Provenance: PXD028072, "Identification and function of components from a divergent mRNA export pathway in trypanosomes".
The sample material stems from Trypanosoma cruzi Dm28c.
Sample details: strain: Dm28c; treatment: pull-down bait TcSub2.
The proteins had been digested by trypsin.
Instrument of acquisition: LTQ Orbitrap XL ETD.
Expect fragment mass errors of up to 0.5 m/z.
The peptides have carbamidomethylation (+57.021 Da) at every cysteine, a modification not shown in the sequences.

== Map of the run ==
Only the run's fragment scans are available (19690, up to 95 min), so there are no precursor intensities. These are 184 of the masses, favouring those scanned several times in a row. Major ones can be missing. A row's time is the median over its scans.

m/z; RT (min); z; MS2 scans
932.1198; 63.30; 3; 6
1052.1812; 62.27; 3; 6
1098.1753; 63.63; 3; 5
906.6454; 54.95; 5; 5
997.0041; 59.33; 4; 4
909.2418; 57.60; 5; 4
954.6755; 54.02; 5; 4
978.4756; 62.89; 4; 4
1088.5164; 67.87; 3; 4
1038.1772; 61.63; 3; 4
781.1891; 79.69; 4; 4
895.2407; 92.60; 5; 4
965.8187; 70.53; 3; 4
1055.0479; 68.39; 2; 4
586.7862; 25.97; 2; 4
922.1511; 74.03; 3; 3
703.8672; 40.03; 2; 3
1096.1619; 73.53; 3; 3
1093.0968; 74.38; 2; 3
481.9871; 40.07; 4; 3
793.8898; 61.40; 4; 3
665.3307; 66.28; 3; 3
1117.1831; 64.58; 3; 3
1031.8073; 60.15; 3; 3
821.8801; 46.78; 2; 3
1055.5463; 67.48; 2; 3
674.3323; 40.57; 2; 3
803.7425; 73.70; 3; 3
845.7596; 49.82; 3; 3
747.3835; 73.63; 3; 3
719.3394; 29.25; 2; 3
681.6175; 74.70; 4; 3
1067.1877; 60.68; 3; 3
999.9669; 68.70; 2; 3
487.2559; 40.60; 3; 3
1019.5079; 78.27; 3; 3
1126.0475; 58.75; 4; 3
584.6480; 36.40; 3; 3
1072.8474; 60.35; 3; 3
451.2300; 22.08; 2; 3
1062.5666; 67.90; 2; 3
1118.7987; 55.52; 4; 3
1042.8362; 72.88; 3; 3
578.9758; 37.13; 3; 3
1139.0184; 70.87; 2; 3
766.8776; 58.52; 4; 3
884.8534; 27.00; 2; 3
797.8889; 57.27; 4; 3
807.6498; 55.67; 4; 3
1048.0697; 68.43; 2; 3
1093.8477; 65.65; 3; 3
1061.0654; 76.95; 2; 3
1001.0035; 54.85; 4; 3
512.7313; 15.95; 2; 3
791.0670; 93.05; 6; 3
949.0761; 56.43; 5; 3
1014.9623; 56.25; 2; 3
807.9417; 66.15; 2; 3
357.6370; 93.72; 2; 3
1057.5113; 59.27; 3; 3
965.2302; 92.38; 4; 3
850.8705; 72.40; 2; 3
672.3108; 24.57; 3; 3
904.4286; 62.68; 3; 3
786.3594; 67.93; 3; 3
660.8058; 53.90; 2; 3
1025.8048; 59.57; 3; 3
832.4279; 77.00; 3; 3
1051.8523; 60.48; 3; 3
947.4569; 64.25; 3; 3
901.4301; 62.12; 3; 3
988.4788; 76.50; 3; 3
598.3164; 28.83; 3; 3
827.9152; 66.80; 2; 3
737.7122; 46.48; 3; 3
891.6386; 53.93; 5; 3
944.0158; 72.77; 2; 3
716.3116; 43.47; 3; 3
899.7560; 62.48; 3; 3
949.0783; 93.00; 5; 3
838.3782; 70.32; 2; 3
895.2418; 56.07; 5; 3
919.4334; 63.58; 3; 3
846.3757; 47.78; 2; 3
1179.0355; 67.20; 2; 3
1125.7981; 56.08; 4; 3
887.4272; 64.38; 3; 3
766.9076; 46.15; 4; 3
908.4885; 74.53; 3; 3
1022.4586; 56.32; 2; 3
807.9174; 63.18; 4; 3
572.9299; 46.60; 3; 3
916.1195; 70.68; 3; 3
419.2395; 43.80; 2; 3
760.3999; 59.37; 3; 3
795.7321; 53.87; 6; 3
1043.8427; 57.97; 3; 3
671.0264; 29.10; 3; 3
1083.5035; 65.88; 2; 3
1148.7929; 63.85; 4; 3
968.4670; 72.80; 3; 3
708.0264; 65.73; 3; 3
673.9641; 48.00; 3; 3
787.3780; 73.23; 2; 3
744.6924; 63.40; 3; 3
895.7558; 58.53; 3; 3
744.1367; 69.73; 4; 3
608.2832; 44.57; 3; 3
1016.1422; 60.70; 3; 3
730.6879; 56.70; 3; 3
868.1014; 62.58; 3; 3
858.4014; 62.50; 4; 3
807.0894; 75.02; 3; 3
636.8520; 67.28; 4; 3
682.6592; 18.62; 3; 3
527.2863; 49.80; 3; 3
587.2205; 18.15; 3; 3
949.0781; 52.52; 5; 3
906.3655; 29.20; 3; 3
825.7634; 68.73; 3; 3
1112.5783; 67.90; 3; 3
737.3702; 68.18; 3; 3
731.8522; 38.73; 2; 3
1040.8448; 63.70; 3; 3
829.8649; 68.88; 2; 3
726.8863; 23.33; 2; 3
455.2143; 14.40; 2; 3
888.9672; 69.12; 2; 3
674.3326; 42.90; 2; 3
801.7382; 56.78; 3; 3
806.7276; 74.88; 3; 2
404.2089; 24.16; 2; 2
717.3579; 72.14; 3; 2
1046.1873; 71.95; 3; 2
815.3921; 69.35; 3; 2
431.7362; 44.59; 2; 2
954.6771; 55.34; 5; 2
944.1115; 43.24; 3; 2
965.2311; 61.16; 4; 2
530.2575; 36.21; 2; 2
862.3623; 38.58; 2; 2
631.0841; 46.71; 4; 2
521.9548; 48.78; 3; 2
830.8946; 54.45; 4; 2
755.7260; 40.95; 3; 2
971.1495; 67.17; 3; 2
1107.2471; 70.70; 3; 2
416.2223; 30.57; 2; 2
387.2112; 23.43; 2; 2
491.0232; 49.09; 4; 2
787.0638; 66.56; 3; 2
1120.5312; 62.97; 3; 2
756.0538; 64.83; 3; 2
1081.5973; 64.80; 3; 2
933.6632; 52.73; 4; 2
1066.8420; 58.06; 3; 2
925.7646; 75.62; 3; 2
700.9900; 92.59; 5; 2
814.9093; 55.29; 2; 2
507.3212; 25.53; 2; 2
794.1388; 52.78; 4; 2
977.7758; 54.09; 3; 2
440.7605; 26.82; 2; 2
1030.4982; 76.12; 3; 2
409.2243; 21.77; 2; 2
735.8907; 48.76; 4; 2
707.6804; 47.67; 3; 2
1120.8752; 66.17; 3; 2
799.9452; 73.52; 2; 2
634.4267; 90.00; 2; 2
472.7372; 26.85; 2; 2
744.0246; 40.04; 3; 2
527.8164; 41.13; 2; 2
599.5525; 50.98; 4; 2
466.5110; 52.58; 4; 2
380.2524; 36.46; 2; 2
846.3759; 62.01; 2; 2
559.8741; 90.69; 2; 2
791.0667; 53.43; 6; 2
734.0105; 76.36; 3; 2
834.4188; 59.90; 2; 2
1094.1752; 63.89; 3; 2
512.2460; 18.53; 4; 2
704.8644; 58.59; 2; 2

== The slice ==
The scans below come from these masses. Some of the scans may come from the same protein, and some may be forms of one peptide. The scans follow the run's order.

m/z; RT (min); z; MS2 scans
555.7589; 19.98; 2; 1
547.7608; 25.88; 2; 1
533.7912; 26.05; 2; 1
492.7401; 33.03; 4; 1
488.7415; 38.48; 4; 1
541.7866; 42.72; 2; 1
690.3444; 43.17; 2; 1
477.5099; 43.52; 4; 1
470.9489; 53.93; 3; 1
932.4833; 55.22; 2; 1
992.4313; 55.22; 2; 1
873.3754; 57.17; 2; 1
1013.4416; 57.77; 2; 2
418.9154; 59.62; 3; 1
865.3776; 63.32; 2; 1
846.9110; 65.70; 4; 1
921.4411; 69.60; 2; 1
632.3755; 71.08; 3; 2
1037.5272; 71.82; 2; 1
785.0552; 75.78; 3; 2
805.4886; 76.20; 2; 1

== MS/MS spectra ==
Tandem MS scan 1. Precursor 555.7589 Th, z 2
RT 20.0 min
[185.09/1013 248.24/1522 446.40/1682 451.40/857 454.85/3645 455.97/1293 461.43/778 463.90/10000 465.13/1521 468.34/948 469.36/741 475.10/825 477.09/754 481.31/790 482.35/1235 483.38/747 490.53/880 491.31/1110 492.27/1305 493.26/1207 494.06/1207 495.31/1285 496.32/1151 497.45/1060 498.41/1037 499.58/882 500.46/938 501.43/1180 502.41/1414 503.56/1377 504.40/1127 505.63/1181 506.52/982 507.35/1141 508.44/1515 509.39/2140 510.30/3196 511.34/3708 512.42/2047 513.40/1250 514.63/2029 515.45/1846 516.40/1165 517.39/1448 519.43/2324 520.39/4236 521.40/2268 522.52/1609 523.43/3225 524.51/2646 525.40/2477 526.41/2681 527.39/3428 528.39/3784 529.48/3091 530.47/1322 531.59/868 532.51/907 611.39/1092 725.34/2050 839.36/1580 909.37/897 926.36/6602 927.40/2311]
Candidates, best first:
- ALSNNM[+15.9949]SETK 99%
Assigned peaks: y8(2+) = 463.90, y8 = 926.36, y9(2+) = 520.39, y8-H2O(2+) = 454.85, y8 iso1 = 927.40, y6 = 725.34, y7 = 839.36, y2 = 248.24, y5 = 611.39, b2 = 185.09, y8-NH3 = 909.37

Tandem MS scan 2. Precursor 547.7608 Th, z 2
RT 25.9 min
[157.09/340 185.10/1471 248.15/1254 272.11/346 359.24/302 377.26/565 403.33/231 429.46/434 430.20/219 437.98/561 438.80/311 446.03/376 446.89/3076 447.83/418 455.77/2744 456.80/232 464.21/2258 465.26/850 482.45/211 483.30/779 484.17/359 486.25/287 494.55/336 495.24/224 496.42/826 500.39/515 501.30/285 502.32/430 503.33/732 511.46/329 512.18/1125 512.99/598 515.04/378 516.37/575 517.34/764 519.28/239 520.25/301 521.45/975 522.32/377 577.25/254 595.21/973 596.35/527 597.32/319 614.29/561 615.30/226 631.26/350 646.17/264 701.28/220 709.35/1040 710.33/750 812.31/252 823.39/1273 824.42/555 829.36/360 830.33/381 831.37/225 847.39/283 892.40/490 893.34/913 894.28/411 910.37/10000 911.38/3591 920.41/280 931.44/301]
Compared with scan 1, the neutral mass is about 16.00 Da lighter. The peaks in common include that scan's b2 and y2. Shifted by that mass, divided by the ion's charge: scan 1's y5 to 595.21, y6 to 709.35, y7 to 823.39, y8 to 910.37, y8(2+) to 455.77.
Candidates, best first:
- ALSNNMSETK 99%
Assigned peaks: y8 = 910.37, y8 iso1 = 911.38, y8-H2O(2+) = 446.89, y8(2+) = 455.77, y4 = 464.21, b2 = 185.10, y7 = 823.39, y2 = 248.15, y9(2+) = 512.18, y6 = 709.35, y5 = 595.21, y8-NH3 = 893.34, y4 iso1 = 465.26, y3 = 377.26, b6-NH3 = 614.29, y7 iso1 = 824.42, y8-H2O = 892.40, y8-NH3 iso1 = 894.28, b8-NH3 = 830.33, b8-H2O = 829.36, b6 = 631.26, b3 = 272.11, a2 = 157.09, y3-H2O = 359.24, b9-NH3 = 931.44, b8 = 847.39, a9 = 920.41, y5-H2O = 577.25, b6-NH3 iso1 = 615.30, b8-NH3 iso1 = 831.37, b7-NH3 = 701.28

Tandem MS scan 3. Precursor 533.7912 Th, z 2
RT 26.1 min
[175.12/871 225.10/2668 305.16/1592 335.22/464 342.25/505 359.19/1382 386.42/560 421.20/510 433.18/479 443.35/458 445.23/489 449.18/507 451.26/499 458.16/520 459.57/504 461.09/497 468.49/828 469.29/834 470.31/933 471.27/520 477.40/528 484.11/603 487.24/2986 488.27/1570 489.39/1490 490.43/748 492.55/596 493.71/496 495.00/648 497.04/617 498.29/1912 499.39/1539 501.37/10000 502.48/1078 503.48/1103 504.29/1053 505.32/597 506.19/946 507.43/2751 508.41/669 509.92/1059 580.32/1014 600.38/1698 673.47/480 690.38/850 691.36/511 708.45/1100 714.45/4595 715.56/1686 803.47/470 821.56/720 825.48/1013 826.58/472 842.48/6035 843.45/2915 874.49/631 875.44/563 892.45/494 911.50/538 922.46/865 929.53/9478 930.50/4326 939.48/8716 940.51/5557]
Candidates, best first:
- HSQNLQLAR 99%
Assigned peaks: y8 = 929.53, y7 = 842.48, y6 = 714.45, y8 iso1 = 930.50, y4 = 487.24, y7 iso1 = 843.45, b2 = 225.10, y5 = 600.38, y6 iso1 = 715.56, y3 = 359.19, b6 = 708.45, b5 = 580.32, y7-NH3 = 825.48, y4-NH3 = 470.31, y1 = 175.12, b6-H2O = 690.38, y4-H2O = 469.29, b7 = 821.56, b8-H2O = 874.49, y8-H2O = 911.50, b4-H2O = 449.18, y3-NH3 = 342.25, b8 = 892.45, y7-NH3 iso1 = 826.58, b7-H2O = 803.47, b3-H2O = 335.22

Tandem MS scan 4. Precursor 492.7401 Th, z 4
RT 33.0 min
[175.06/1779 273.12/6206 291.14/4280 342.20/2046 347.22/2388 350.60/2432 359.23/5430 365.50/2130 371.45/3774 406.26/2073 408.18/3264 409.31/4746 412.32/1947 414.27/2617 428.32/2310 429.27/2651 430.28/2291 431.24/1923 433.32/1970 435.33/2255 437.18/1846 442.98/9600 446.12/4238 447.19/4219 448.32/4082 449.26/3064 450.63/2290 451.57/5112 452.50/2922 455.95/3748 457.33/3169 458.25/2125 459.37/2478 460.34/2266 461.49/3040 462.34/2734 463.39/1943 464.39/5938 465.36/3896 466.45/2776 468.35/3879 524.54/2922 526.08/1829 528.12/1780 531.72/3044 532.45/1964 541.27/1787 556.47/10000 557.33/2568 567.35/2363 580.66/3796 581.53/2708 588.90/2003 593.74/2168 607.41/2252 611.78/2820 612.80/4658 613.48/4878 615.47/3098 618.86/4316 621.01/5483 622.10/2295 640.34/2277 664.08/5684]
Candidates, best first:
- NNKEELEFM[+15.9949]HIAHPSR 99%
Assigned peaks: y9(2+) = 556.47, y10(2+) = 621.01, y3 = 359.23, y15(3+) = 618.86, y9(3+) = 371.45, b7(2+) = 429.27, y5 = 567.35, y3-NH3 = 342.20, y1 = 175.06

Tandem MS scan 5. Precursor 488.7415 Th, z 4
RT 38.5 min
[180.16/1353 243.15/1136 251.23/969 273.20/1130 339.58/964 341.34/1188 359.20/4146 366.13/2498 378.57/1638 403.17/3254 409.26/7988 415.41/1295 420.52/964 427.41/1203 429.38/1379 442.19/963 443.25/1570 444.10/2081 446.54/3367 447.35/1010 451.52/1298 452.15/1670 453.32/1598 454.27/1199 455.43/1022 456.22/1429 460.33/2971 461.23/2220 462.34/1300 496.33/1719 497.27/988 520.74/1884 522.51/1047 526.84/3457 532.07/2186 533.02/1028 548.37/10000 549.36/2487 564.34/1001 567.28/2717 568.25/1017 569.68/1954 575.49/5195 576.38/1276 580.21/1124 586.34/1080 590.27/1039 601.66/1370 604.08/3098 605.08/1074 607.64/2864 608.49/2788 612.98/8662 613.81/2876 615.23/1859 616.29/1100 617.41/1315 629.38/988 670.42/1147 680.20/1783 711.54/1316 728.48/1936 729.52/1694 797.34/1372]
Against scan 4, the neutral mass is about 15.99 Da lighter. Recurring here: that scan's b7(2+), y3 and y5. Moved by the same mass, divided by the ion's charge: that scan's y9(2+) to 548.37, y10(2+) to 612.98.
Candidates, best first:
- NNKEELEFMHIAHPSR 99%
Assigned peaks: y9(2+) = 548.37, y10(2+) = 612.98, y7(2+) or y10(3+) = 409.26, y14(3+) = 575.49, y3 = 359.20, y11(3+) = 446.54, y5 = 567.28, b6 = 728.48, b5 = 615.23, y6 = 680.20, y4 = 496.33, b7(2+) = 429.38, b13(2+) = 797.34

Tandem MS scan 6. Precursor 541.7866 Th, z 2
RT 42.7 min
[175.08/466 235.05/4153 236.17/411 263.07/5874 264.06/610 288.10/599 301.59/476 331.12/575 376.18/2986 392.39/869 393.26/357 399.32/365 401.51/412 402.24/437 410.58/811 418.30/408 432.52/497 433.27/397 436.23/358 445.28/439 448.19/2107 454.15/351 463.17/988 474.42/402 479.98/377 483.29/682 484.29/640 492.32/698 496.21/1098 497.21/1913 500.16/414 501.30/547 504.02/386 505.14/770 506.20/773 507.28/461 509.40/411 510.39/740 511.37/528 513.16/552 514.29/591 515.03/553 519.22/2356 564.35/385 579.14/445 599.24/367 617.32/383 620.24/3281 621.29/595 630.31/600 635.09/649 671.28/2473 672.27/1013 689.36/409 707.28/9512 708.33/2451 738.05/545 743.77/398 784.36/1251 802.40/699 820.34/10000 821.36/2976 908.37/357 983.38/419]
Candidates, best first:
- VYLSTACLR 99%
Assigned peaks: y7 = 820.34, y6 = 707.28, b2 = 263.07, a2 = 235.05, y5 = 620.24, b3 = 376.18, y7 iso1 = 821.36, y6 iso1 = 708.33, y4 = 519.22, y3 = 448.19, b4 = 463.17, y7(2+) = 410.58, y7-H2O = 802.40, y2 = 288.10, y5 iso1 = 621.29, y1 = 175.08, y8 = 983.38, y6-H2O = 689.36, b5 = 564.35, b6-H2O = 617.32, b8 = 908.37

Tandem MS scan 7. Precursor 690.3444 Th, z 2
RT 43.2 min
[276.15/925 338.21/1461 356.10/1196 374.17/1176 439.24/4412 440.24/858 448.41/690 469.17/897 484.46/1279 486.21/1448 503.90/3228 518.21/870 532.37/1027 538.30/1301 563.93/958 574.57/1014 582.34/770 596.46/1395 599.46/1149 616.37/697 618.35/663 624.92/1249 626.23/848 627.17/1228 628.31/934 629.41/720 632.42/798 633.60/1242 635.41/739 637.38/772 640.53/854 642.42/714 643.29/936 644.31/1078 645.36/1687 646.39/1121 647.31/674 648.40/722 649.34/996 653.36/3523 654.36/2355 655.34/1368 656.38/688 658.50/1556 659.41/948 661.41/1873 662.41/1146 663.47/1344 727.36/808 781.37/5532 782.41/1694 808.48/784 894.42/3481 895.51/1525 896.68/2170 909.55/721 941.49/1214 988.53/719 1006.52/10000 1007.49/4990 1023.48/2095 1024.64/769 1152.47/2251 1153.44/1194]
Candidates, best first:
- INEELQDVYTR 99%
Assigned peaks: y8-NH3 = 1006.52, y6 = 781.37, y8-NH3 iso1 = 1007.49, y3 = 439.24, y5 = 653.36, y7 = 894.42, y9 = 1152.47, y8 = 1023.48, y6 iso1 = 782.41, y7 iso1 = 895.51, b4 = 486.21, y4 = 538.30, b8 = 941.49, y9 iso1 = 1153.44, y2 = 276.15, b4-NH3 = 469.17, y3 iso1 = 440.24, b6 = 727.36, b5-NH3 = 582.34, y8 iso1 = 1024.64, y5-H2O = 635.41

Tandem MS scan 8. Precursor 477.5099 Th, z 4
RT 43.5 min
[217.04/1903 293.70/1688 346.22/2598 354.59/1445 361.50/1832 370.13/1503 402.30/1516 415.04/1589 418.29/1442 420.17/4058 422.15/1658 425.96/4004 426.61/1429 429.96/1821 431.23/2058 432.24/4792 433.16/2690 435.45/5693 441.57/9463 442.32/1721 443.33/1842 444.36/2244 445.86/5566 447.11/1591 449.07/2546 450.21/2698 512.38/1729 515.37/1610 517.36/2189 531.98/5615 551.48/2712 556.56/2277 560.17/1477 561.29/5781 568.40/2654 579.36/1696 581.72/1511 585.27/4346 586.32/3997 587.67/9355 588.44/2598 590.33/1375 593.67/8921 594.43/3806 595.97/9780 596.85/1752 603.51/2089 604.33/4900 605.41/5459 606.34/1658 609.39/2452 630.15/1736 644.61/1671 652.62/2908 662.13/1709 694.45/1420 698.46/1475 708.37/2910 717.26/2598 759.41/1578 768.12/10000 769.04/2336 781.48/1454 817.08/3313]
Candidates, best first:
- KPFPDIFHHAIEEAKK 99%
Assigned peaks: y13(2+) = 768.12, b10(2+) = 595.97, y11(3+) = 441.57, y15(3+) = 593.67, y14(3+) = 561.29, b11(3+) = 435.45, y9(2+) = 531.98, y10(2+) = 605.41, y5 = 604.33, b5 = 585.27, b14(2+) = 817.08, b11(2+) = 652.62, y3 = 346.22, y6 or b12(2+) = 717.26, y11(2+) = 662.13, b6 = 698.46, b13(2+) = 781.48

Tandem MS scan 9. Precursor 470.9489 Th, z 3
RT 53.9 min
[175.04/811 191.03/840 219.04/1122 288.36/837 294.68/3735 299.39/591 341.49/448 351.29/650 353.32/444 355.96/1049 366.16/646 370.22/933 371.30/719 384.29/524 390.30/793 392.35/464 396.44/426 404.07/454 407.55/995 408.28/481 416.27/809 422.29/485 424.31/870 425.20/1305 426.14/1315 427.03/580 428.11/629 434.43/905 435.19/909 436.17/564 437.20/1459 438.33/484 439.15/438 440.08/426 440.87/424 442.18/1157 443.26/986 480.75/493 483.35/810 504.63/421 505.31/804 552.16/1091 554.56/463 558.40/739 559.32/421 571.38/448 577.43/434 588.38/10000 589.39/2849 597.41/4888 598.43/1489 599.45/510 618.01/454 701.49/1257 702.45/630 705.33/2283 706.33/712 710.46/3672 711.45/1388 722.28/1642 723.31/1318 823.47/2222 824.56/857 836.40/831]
Candidates, best first:
- RNVLNLLHYLR 99%
Assigned peaks: y4 = 588.38, b5 = 597.41, y4(2+) = 294.68, b6 = 710.46, y4 iso1 = 589.39, b7 = 823.47, b5 iso1 = 598.43, b6 iso1 = 711.45, y5 = 701.49, b6(2+) = 355.96, b3 = 370.22, b7 iso1 = 824.56, y2 = 288.36, y1 = 175.04, b4 = 483.35, y5(2+) = 351.29, y5 iso1 = 702.45, b5(2+) = 299.39, b8(2+) = 480.75, b3-NH3 = 353.32

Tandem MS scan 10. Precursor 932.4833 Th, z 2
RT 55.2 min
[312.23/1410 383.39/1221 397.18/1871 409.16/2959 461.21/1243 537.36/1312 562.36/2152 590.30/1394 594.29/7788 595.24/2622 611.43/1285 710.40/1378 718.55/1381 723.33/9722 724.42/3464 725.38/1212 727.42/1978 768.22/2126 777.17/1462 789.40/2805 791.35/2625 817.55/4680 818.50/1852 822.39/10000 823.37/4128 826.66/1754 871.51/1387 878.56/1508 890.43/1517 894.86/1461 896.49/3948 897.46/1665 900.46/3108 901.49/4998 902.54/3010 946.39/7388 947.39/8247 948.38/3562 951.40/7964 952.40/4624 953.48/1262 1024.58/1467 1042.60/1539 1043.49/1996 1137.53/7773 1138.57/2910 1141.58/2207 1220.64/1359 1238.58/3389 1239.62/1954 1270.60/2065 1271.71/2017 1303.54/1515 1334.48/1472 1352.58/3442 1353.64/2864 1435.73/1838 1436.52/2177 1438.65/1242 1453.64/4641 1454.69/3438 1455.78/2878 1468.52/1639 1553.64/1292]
Candidates, best first:
- LVVVTNTWEVEGQYAR 99%
Assigned peaks: y7 = 822.39, y6 = 723.33, y8 = 951.40, y5 = 594.29, y9 = 1137.53, y12 = 1453.64, y8 iso1 = 952.40, y7 iso1 = 823.37, b8-NH3 = 896.49, y6 iso1 = 724.42, y11 = 1352.58, y12 iso1 = 1454.69, y10 = 1238.58, y3 = 409.16, y9 iso1 = 1138.57, b13 = 1455.78, y11 iso1 = 1353.64, y5 iso1 = 595.24, b10 = 1141.58, b11 = 1270.60, b11 iso1 = 1271.71, b7 = 727.42, y10 iso1 = 1239.62, y14(2+) = 826.66, b8-NH3 iso1 = 897.46, b9 = 1042.60, b9-H2O = 1024.58, b3 = 312.23, b7-NH3 = 710.40, y4 = 537.36, b13-NH3 = 1438.65

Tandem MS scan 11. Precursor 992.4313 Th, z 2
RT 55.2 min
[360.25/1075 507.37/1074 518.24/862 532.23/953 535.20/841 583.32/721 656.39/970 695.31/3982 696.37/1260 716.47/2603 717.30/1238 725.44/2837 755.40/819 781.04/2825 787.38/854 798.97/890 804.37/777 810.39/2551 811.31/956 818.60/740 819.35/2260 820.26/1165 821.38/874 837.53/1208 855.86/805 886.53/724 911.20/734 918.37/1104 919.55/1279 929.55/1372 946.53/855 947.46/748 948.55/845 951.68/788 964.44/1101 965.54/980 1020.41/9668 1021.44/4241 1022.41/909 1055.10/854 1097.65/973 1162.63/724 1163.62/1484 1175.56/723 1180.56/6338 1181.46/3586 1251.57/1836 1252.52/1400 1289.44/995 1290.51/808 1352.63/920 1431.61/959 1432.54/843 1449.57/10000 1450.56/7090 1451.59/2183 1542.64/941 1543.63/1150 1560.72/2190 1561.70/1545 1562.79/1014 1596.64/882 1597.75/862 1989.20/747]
Candidates, best first:
- WSNFPTACPIDYGDAGGR 90%
Assigned peaks: y14 = 1449.57, y10 = 1020.41, y14 iso1 = 1450.56, y11 = 1180.56, y10 iso1 = 1021.44, y7 = 695.31, y11 iso1 = 1181.46, y14(2+) = 725.44, y14-H2O(2+) or b6-NH3 = 716.47, y8 = 810.39, y12 = 1251.57, y12 iso1 = 1252.52, y7 iso1 = 696.37, b8 = 964.44, y4 = 360.25, b11 = 1289.44, y14-H2O = 1431.61, y8 iso1 = 811.31, y6 = 532.23, y13 = 1352.63, y15(2+) = 798.97, y15 = 1596.64, b4-NH3 = 518.24, y15 iso1 = 1597.75, b8-H2O = 946.53, b7-NH3 = 787.38, y14-H2O iso1 = 1432.54, b4 = 535.20, b11 iso1 = 1290.51, y16(2+) = 855.86, b7 = 804.37, y11-H2O = 1162.63

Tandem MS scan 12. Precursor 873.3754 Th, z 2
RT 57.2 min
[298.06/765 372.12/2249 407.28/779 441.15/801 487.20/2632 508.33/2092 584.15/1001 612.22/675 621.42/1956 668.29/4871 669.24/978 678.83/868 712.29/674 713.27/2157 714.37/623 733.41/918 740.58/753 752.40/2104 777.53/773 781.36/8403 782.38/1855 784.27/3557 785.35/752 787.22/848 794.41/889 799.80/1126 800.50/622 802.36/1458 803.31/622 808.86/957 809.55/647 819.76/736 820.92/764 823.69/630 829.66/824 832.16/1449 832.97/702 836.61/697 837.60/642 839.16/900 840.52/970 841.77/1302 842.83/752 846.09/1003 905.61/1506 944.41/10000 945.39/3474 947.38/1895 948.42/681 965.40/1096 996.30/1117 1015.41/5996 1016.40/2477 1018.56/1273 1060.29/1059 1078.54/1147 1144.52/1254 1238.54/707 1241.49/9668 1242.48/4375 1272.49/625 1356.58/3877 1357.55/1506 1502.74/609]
Candidates, best first:
- ELM[+15.9949]DPEAYLCTMEK 99%
Assigned peaks: y7 = 944.41, y10 = 1241.49, y6 = 781.36, y8 = 1015.41, y5 = 668.29, y10 iso1 = 1242.48, y11 = 1356.58, b7-H2O = 784.27, y7 iso1 = 945.39, b4-H2O = 487.20, y8 iso1 = 1016.40, b3-H2O = 372.12, b6-H2O = 713.27, y12(2+) = 752.40, y4 = 508.33, y10(2+) = 621.42, b8-H2O = 947.38, y6 iso1 = 782.38, y11 iso1 = 1357.55, b7 = 802.36, y9 = 1144.52, b9 = 1078.54, b8 = 965.40, b5-H2O = 584.15, y5 iso1 = 669.24, y13(2+) = 808.86, y11(2+) = 678.83, y3 = 407.28, b10 = 1238.54, b6-H2O iso1 = 714.37, b7 iso1 = 803.31

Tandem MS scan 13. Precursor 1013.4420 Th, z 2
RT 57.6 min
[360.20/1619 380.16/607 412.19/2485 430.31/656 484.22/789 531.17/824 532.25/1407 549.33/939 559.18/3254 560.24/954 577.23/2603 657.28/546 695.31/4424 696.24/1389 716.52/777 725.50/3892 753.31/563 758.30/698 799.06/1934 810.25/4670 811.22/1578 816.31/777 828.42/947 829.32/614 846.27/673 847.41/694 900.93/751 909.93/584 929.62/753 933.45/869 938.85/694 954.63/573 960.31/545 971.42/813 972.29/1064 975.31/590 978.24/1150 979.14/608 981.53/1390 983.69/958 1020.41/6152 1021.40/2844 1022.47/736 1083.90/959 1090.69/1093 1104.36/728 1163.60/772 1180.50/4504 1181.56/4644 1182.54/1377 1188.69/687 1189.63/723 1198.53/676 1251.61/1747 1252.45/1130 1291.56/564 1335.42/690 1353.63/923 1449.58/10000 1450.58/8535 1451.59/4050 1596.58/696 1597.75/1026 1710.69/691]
Relative to scan 11, the neutral mass is about 42.02 Da heavier. Recurring here: scan 11's y8, y10, y11, y12, y14, y14(2+), y15 and y15(2+). Shifted by that mass: that scan's b4 to 577.23, b7 to 846.27.
Candidates, best first:
- [+42.0106]-WSNFPTACPIDYGDAGGR 65%
Assigned peaks: y14 = 1449.58, y14 iso1 = 1450.58, y10 = 1020.41, y8 = 810.25, y11 = 1180.50, y7 = 695.31, y14(2+) = 725.50, b4-H2O = 559.18, y10 iso1 = 1021.40, b4 = 577.23, b3-H2O = 412.19, y15(2+) = 799.06, y12 = 1251.61, y4 = 360.20, y8 iso1 = 811.22, y6 = 532.25, y7 iso1 = 696.24, y12 iso1 = 1252.45, b7-H2O = 828.42, a4 = 549.33, y11-NH3 = 1163.60, b6-NH3 = 758.30, y15 = 1596.58, y16 = 1710.69, b10-H2O = 1198.53, b7 = 846.27, b3 = 430.31, b5-NH3 = 657.28

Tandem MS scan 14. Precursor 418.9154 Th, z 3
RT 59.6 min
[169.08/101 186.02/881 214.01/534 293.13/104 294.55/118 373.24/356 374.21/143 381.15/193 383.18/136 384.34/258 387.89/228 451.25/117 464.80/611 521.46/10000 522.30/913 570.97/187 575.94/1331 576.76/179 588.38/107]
Candidates, best first:
- NVLNLLHYLR 99%
Assigned peaks: y8(2+) = 521.46, a2 = 186.02, y7(2+) = 464.80, b2 = 214.01

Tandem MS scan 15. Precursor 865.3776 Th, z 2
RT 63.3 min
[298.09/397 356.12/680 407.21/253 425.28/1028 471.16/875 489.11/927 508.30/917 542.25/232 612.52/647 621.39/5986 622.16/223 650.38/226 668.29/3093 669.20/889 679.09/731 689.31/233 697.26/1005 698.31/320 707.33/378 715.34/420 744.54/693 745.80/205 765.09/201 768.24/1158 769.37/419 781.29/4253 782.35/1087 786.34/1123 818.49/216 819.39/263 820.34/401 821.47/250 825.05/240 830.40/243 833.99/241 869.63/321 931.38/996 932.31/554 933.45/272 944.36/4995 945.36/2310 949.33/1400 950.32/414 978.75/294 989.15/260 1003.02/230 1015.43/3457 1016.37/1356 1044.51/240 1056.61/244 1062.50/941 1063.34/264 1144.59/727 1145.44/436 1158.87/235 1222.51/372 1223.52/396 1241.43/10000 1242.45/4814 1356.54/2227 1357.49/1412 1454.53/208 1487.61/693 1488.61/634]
Relative to scan 12, the neutral mass is about 16.00 Da lighter. Shared peaks include scan 12's y5, y6, y7, y8, y9, y10, y10(2+) and y11. Shifted by that mass: that scan's b7 to 786.34, b8 to 949.33, b9 to 1062.50, b10 to 1222.51.
Candidates, best first:
- ELMDPEAYLCTMEK 99%
Assigned peaks: y10 = 1241.43, y10(2+) = 621.39, y7 = 944.36, y10 iso1 = 1242.45, y6 = 781.29, y8 = 1015.43, y5 = 668.29, y7 iso1 = 945.36, y11 = 1356.54, y11 iso1 = 1357.49, b8 = 949.33, y8 iso1 = 1016.37, b7-H2O = 768.24, b7 = 786.34, y6 iso1 = 782.35, b6-H2O = 697.26, b8-H2O = 931.38, b9 = 1062.50, b4 = 489.11, y4 or y8(2+) = 508.30, y5 iso1 = 669.20, b4-H2O = 471.16, y9 = 1144.59, y12 = 1487.61, b3-H2O = 356.12, y12 iso1 = 1488.61, b8-H2O iso1 = 932.31, y9 iso1 = 1145.44, b6 = 715.34, b7-H2O iso1 = 769.37, b8 iso1 = 950.32, y10-H2O = 1223.52, b10 = 1222.51, b6-H2O iso1 = 698.31, b9 iso1 = 1063.34, y3 = 407.21, b9-H2O = 1044.51, b12 = 1454.53

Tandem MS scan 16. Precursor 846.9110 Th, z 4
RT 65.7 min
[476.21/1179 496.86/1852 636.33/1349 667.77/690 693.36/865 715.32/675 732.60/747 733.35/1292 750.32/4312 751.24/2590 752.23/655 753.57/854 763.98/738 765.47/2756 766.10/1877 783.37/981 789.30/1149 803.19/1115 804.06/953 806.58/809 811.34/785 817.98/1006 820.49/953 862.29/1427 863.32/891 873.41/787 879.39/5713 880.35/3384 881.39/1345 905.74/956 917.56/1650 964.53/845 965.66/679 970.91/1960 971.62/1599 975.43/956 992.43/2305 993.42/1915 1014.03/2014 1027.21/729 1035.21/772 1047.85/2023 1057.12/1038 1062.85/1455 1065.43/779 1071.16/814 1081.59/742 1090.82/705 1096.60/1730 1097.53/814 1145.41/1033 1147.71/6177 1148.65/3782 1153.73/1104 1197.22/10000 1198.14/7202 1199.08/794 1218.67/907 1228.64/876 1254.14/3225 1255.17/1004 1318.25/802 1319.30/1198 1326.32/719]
Candidates, best first:
- VTSQDSLMYGVKPHIFLFDDVLENCETAR 90%
Assigned peaks: b21(2+) = 1197.22, b20(2+) = 1147.71, y7 = 879.39, y6 = 750.32, y7 iso1 = 880.35, y6 iso1 = 751.24, y8 = 992.43, y8(2+) = 496.86, y7-NH3 or b8 = 862.29, y5 = 636.33, y4 = 476.21, y8-NH3 = 975.43, b28(3+) = 1071.16, b23(2+) = 1318.25, b10-NH3 = 1065.43

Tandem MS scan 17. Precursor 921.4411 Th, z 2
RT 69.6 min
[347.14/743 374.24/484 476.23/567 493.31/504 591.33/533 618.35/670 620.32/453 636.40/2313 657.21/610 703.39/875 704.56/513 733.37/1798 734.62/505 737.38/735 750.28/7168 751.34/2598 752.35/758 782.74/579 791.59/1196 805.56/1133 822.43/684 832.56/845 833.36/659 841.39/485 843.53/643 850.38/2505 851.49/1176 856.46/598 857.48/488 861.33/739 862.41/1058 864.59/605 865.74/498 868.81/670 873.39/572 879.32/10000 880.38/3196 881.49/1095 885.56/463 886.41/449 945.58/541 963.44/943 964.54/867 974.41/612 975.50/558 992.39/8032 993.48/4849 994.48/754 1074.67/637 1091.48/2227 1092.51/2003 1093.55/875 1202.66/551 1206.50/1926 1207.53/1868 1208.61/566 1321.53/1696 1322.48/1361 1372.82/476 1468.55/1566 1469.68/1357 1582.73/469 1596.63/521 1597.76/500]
Relative to scan 16, this peptide measures about 1542.75 Da lighter. The peaks in common include that scan's y4, y6, y7 and y8.
Candidates, best first:
- IFLFDDVLENCETAR 99%
Assigned peaks: y7 = 879.32, y8 = 992.39, y6 = 750.28, y8 iso1 = 993.48, y7 iso1 = 880.38, b6 = 751.34, b7 = 850.38, b5 or y5 = 636.40, y9 = 1091.48, y10 = 1206.50, b6-H2O = 733.37, y11 = 1321.53, y12 = 1468.55, y11 iso1 = 1322.48, y12 iso1 = 1469.68, y13(2+) = 791.59, b7 iso1 = 851.49, b8 = 963.44, b6 iso1 = 752.35, y3 = 347.14, y7-H2O = 861.33, a7 = 822.43, y8-H2O = 974.41, y4 = 476.23, b8-H2O = 945.58, b13 = 1596.63, a4 = 493.31, b13 iso1 = 1597.76, b3 = 374.24

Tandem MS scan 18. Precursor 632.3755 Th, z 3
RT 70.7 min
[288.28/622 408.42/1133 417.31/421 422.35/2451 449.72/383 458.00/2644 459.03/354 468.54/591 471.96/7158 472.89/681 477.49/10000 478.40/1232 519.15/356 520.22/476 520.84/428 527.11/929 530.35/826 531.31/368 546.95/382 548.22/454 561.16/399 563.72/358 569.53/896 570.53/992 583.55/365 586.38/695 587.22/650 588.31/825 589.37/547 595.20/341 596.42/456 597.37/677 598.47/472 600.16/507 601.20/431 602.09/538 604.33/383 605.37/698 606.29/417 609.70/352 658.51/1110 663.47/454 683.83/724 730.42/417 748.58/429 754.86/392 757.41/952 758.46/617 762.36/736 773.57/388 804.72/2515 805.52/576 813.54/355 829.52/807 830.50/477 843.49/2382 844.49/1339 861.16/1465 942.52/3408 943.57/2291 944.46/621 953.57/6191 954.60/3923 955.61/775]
Candidates, best first:
- ERYPLLAVPVVQELLR 99%
Assigned peaks: y8(2+) = 477.49, b8(2+) = 471.96, y8 = 953.57, y8 iso1 = 954.60, b8 = 942.52, b14(2+) = 804.72, b7(2+) = 422.35, b7 = 843.49, b8 iso1 = 943.57, b15(2+) = 861.16, b7 iso1 = 844.49, y5 = 658.51, y6 = 757.41, y9(2+) = 527.11, y4 = 530.35, y2 = 288.28, y4 iso1 = 531.31

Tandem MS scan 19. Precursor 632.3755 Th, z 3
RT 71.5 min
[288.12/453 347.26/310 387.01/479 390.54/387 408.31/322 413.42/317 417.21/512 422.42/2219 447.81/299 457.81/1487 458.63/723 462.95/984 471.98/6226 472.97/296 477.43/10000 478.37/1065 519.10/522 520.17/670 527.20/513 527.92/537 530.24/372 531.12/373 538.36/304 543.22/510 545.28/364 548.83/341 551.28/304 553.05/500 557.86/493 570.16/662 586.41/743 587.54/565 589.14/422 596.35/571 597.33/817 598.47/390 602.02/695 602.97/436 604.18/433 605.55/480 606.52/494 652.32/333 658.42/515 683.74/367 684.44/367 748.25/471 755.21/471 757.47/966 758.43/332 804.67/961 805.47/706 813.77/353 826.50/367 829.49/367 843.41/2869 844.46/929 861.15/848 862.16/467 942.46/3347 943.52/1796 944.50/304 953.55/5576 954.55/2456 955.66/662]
The same precursor as scan 18. Recurring here: that scan's b14(2+), b15(2+), y2, y4, y5, y6, y8 and y8(2+).
Candidates, best first:
- ERYPLLAVPVVQELLR 99%
Assigned peaks: y8(2+) = 477.43, b8(2+) = 471.98, y8 = 953.55, b8 = 942.46, b7 = 843.41, y8 iso1 = 954.55, b7(2+) = 422.42, b8 iso1 = 943.52, b8-H2O(2+) = 462.95, y6 = 757.47, b14(2+) = 804.67, b7 iso1 = 844.46, b15(2+) = 861.15, y5 = 658.42, y2 = 288.12, y4 = 530.24, y6 iso1 = 758.43

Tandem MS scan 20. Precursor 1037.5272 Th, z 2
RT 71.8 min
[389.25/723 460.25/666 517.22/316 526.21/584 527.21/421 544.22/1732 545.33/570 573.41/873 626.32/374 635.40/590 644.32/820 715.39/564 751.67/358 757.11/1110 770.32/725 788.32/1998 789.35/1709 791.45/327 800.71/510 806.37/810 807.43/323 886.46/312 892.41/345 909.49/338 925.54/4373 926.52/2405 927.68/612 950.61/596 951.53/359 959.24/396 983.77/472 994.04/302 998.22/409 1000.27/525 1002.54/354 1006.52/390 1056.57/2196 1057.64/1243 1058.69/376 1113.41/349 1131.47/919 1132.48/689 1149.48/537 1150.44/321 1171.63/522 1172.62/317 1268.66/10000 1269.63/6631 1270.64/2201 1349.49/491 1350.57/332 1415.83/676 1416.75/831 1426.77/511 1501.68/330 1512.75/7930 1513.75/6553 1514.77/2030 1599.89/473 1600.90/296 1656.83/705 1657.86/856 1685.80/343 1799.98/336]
Candidates, best first:
- VGTCGSPFPDMPLAALAITR 99%
Assigned peaks: y12 = 1268.66, y14 = 1512.75, y12 iso1 = 1269.63, y14 iso1 = 1513.75, y9 = 925.54, y9 iso1 = 926.52, y10 = 1056.57, b8-H2O = 788.32, b6-H2O = 544.22, y10 iso1 = 1057.64, y14(2+) = 757.11, b11-H2O = 1131.47, y5 = 573.41, a17 = 1657.86, y6 = 644.32, b8 = 806.37, y3 = 389.25, y16 = 1656.83, b11-H2O iso1 = 1132.48, y13 = 1415.83, y4 = 460.25, b6-H2O iso1 = 545.33, y7 = 715.39, b11 = 1149.48, y11 = 1171.63, y15 = 1599.89, y6-H2O = 626.32, b17 = 1685.80, b15 = 1501.68, b8 iso1 = 807.43, b11 iso1 = 1150.44, y11 iso1 = 1172.62, y15 iso1 = 1600.90

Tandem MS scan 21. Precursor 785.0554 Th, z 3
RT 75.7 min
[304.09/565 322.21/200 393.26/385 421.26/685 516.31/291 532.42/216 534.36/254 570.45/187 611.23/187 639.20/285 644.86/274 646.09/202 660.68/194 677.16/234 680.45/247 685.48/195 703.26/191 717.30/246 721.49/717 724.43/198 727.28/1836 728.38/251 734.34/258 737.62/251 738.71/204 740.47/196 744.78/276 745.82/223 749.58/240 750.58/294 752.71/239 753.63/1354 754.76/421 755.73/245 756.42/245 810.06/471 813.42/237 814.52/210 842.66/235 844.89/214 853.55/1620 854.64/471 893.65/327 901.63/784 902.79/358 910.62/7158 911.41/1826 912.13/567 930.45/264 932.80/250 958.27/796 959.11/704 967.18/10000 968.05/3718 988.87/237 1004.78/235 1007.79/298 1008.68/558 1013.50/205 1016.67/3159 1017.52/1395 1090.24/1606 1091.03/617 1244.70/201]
Candidates, best first:
- SSFVINSLFDSFVQSYTFHK 90%
Assigned peaks: y16(2+) = 967.18, y15(2+) or y7 = 910.62, y17(2+) = 1016.67, y18(3+) = 727.28, y14(2+) = 853.55, y18(2+) = 1090.24, y12(2+) = 753.63, b4 = 421.26, b3-H2O = 304.09, y13(2+) = 810.06, b5-H2O = 516.31, b5 = 534.36, y4 = 532.42, b3 = 322.21

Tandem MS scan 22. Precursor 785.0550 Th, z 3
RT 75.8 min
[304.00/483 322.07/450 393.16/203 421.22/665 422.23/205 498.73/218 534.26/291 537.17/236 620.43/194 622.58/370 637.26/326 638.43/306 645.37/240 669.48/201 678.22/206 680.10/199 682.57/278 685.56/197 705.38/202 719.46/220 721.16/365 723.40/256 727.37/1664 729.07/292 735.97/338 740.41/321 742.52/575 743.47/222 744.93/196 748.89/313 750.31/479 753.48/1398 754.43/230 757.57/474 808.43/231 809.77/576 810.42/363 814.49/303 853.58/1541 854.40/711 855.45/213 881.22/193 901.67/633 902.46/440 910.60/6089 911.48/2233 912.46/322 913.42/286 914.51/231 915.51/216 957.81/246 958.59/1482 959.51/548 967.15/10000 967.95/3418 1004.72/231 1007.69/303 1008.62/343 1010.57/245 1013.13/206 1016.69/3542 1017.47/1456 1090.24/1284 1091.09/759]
Same precursor as scan 21 and at about the same time. Recurring here: that scan's b4, b5, y12(2+), y14(2+), y16(2+), y17(2+), y18(2+) and y18(3+).
Candidates, best first:
- SSFVINSLFDSFVQSYTFHK 99%
Assigned peaks: y16(2+) = 967.15, y7 or y15(2+) = 910.60, y17(2+) = 1016.69, y18(3+) = 727.37, y14(2+) = 853.58, y12(2+) = 753.48, y18(2+) = 1090.24, b4 = 421.22, b3 = 322.07, b5 = 534.26, b4 iso1 = 422.23

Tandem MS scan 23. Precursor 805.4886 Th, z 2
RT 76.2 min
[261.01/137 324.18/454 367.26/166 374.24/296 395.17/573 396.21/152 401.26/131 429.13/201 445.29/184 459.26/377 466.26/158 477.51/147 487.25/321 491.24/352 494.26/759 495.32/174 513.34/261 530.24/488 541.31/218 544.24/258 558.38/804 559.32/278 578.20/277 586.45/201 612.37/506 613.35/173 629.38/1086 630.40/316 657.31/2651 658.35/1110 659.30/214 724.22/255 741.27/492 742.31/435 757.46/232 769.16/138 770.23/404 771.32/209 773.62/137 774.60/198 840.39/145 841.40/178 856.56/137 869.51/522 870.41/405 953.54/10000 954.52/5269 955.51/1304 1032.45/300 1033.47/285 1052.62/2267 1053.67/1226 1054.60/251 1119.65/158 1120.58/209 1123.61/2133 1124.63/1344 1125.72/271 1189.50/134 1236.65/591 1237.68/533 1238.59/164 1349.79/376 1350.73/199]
Compared with scan 18, this peptide measures about 285.14 Da lighter. The peaks in common include that scan's y5, y6 and y8. Moved by the same mass: scan 18's b7 to 558.38 (b5 here), b8 to 657.31 (b6 here).
Candidates, best first:
- YPLLAVPVVQELLR 99%
Assigned peaks: y8 = 953.54, y8 iso1 = 954.52, b6 = 657.31, y9 = 1052.62, y10 = 1123.61, y10 iso1 = 1124.63, y9 iso1 = 1053.67, y5 = 658.35, a6 = 629.38, b5 = 558.38, y11 = 1236.65, y11 iso1 = 1237.68, a4 = 459.26, y12 = 1349.79, b4 = 487.25, b3 = 374.24, b5 iso1 = 559.32, y4-NH3 = 513.34, y6 = 757.46, y5 iso1 = 659.30, y12 iso1 = 1350.73, y3 = 401.26

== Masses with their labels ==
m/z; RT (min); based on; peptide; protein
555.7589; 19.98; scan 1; ALSNNM[+15.9949]SETK; Aminoglycoside phosphotransferase domain-containing protein (V5BFW1)
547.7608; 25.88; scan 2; ALSNNMSETK; Aminoglycoside phosphotransferase domain-containing protein (V5BFW1)
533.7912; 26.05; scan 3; HSQNLQLAR; Aminoglycoside phosphotransferase domain-containing protein (V5BFW1)
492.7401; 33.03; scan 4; NNKEELEFM[+15.9949]HIAHPSR; Aminoglycoside phosphotransferase domain-containing protein (V5BFW1)
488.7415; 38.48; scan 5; NNKEELEFMHIAHPSR; Aminoglycoside phosphotransferase domain-containing protein (V5BFW1)
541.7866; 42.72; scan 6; VYLSTACLR; a variant or close relative of Aminoglycoside phosphotransferase domain-containing protein (V5BFW1)
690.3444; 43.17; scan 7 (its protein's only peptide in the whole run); INEELQDVYTR; Uncharacterized protein (V5BMM5) (rests on one peptide)
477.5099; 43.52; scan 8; KPFPDIFHHAIEEAKK; Aminoglycoside phosphotransferase domain-containing protein (V5BFW1)
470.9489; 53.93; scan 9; RNVLNLLHYLR; Aminoglycoside phosphotransferase domain-containing protein (V5BFW1)
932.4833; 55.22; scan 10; LVVVTNTWEVEGQYAR; Aminoglycoside phosphotransferase domain-containing protein (V5BFW1)
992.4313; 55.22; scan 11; WSNFPTACPIDYGDAGGR; Aminoglycoside phosphotransferase domain-containing protein (V5BFW1)
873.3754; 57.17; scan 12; ELM[+15.9949]DPEAYLCTMEK; Aminoglycoside phosphotransferase domain-containing protein (V5BFW1)
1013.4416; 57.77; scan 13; [+42.0106]-WSNFPTACPIDYGDAGGR (uncertain); Aminoglycoside phosphotransferase domain-containing protein (V5BFW1), if the peptide is right
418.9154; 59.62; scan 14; NVLNLLHYLR; Aminoglycoside phosphotransferase domain-containing protein (V5BFW1)
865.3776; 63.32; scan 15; ELMDPEAYLCTMEK; Aminoglycoside phosphotransferase domain-containing protein (V5BFW1)
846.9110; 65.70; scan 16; VTSQDSLMYGVKPHIFLFDDVLENCETAR; Aminoglycoside phosphotransferase domain-containing protein (V5BFW1)
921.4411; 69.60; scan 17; IFLFDDVLENCETAR; Aminoglycoside phosphotransferase domain-containing protein (V5BFW1)
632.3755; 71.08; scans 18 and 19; ERYPLLAVPVVQELLR; Aminoglycoside phosphotransferase domain-containing protein (V5BFW1)
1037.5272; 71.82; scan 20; VGTCGSPFPDMPLAALAITR; Nucleoside phosphorylase (V5BP86)
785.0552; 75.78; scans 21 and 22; SSFVINSLFDSFVQSYTFHK; Aminoglycoside phosphotransferase domain-containing protein (V5BFW1)
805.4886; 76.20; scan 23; YPLLAVPVVQELLR; Aminoglycoside phosphotransferase domain-containing protein (V5BFW1)

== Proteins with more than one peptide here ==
- Scans 1, 2, 3, 4, 5, 6, 8, 9, 10, 11, 12, 14, 15, 16, 17, 18, 19, 21, 22 and 23: 15 peptides of Aminoglycoside phosphotransferase domain-containing protein (TCDM_08893, V5BFW1) or of its close relatives. Scan 13 may belong here too.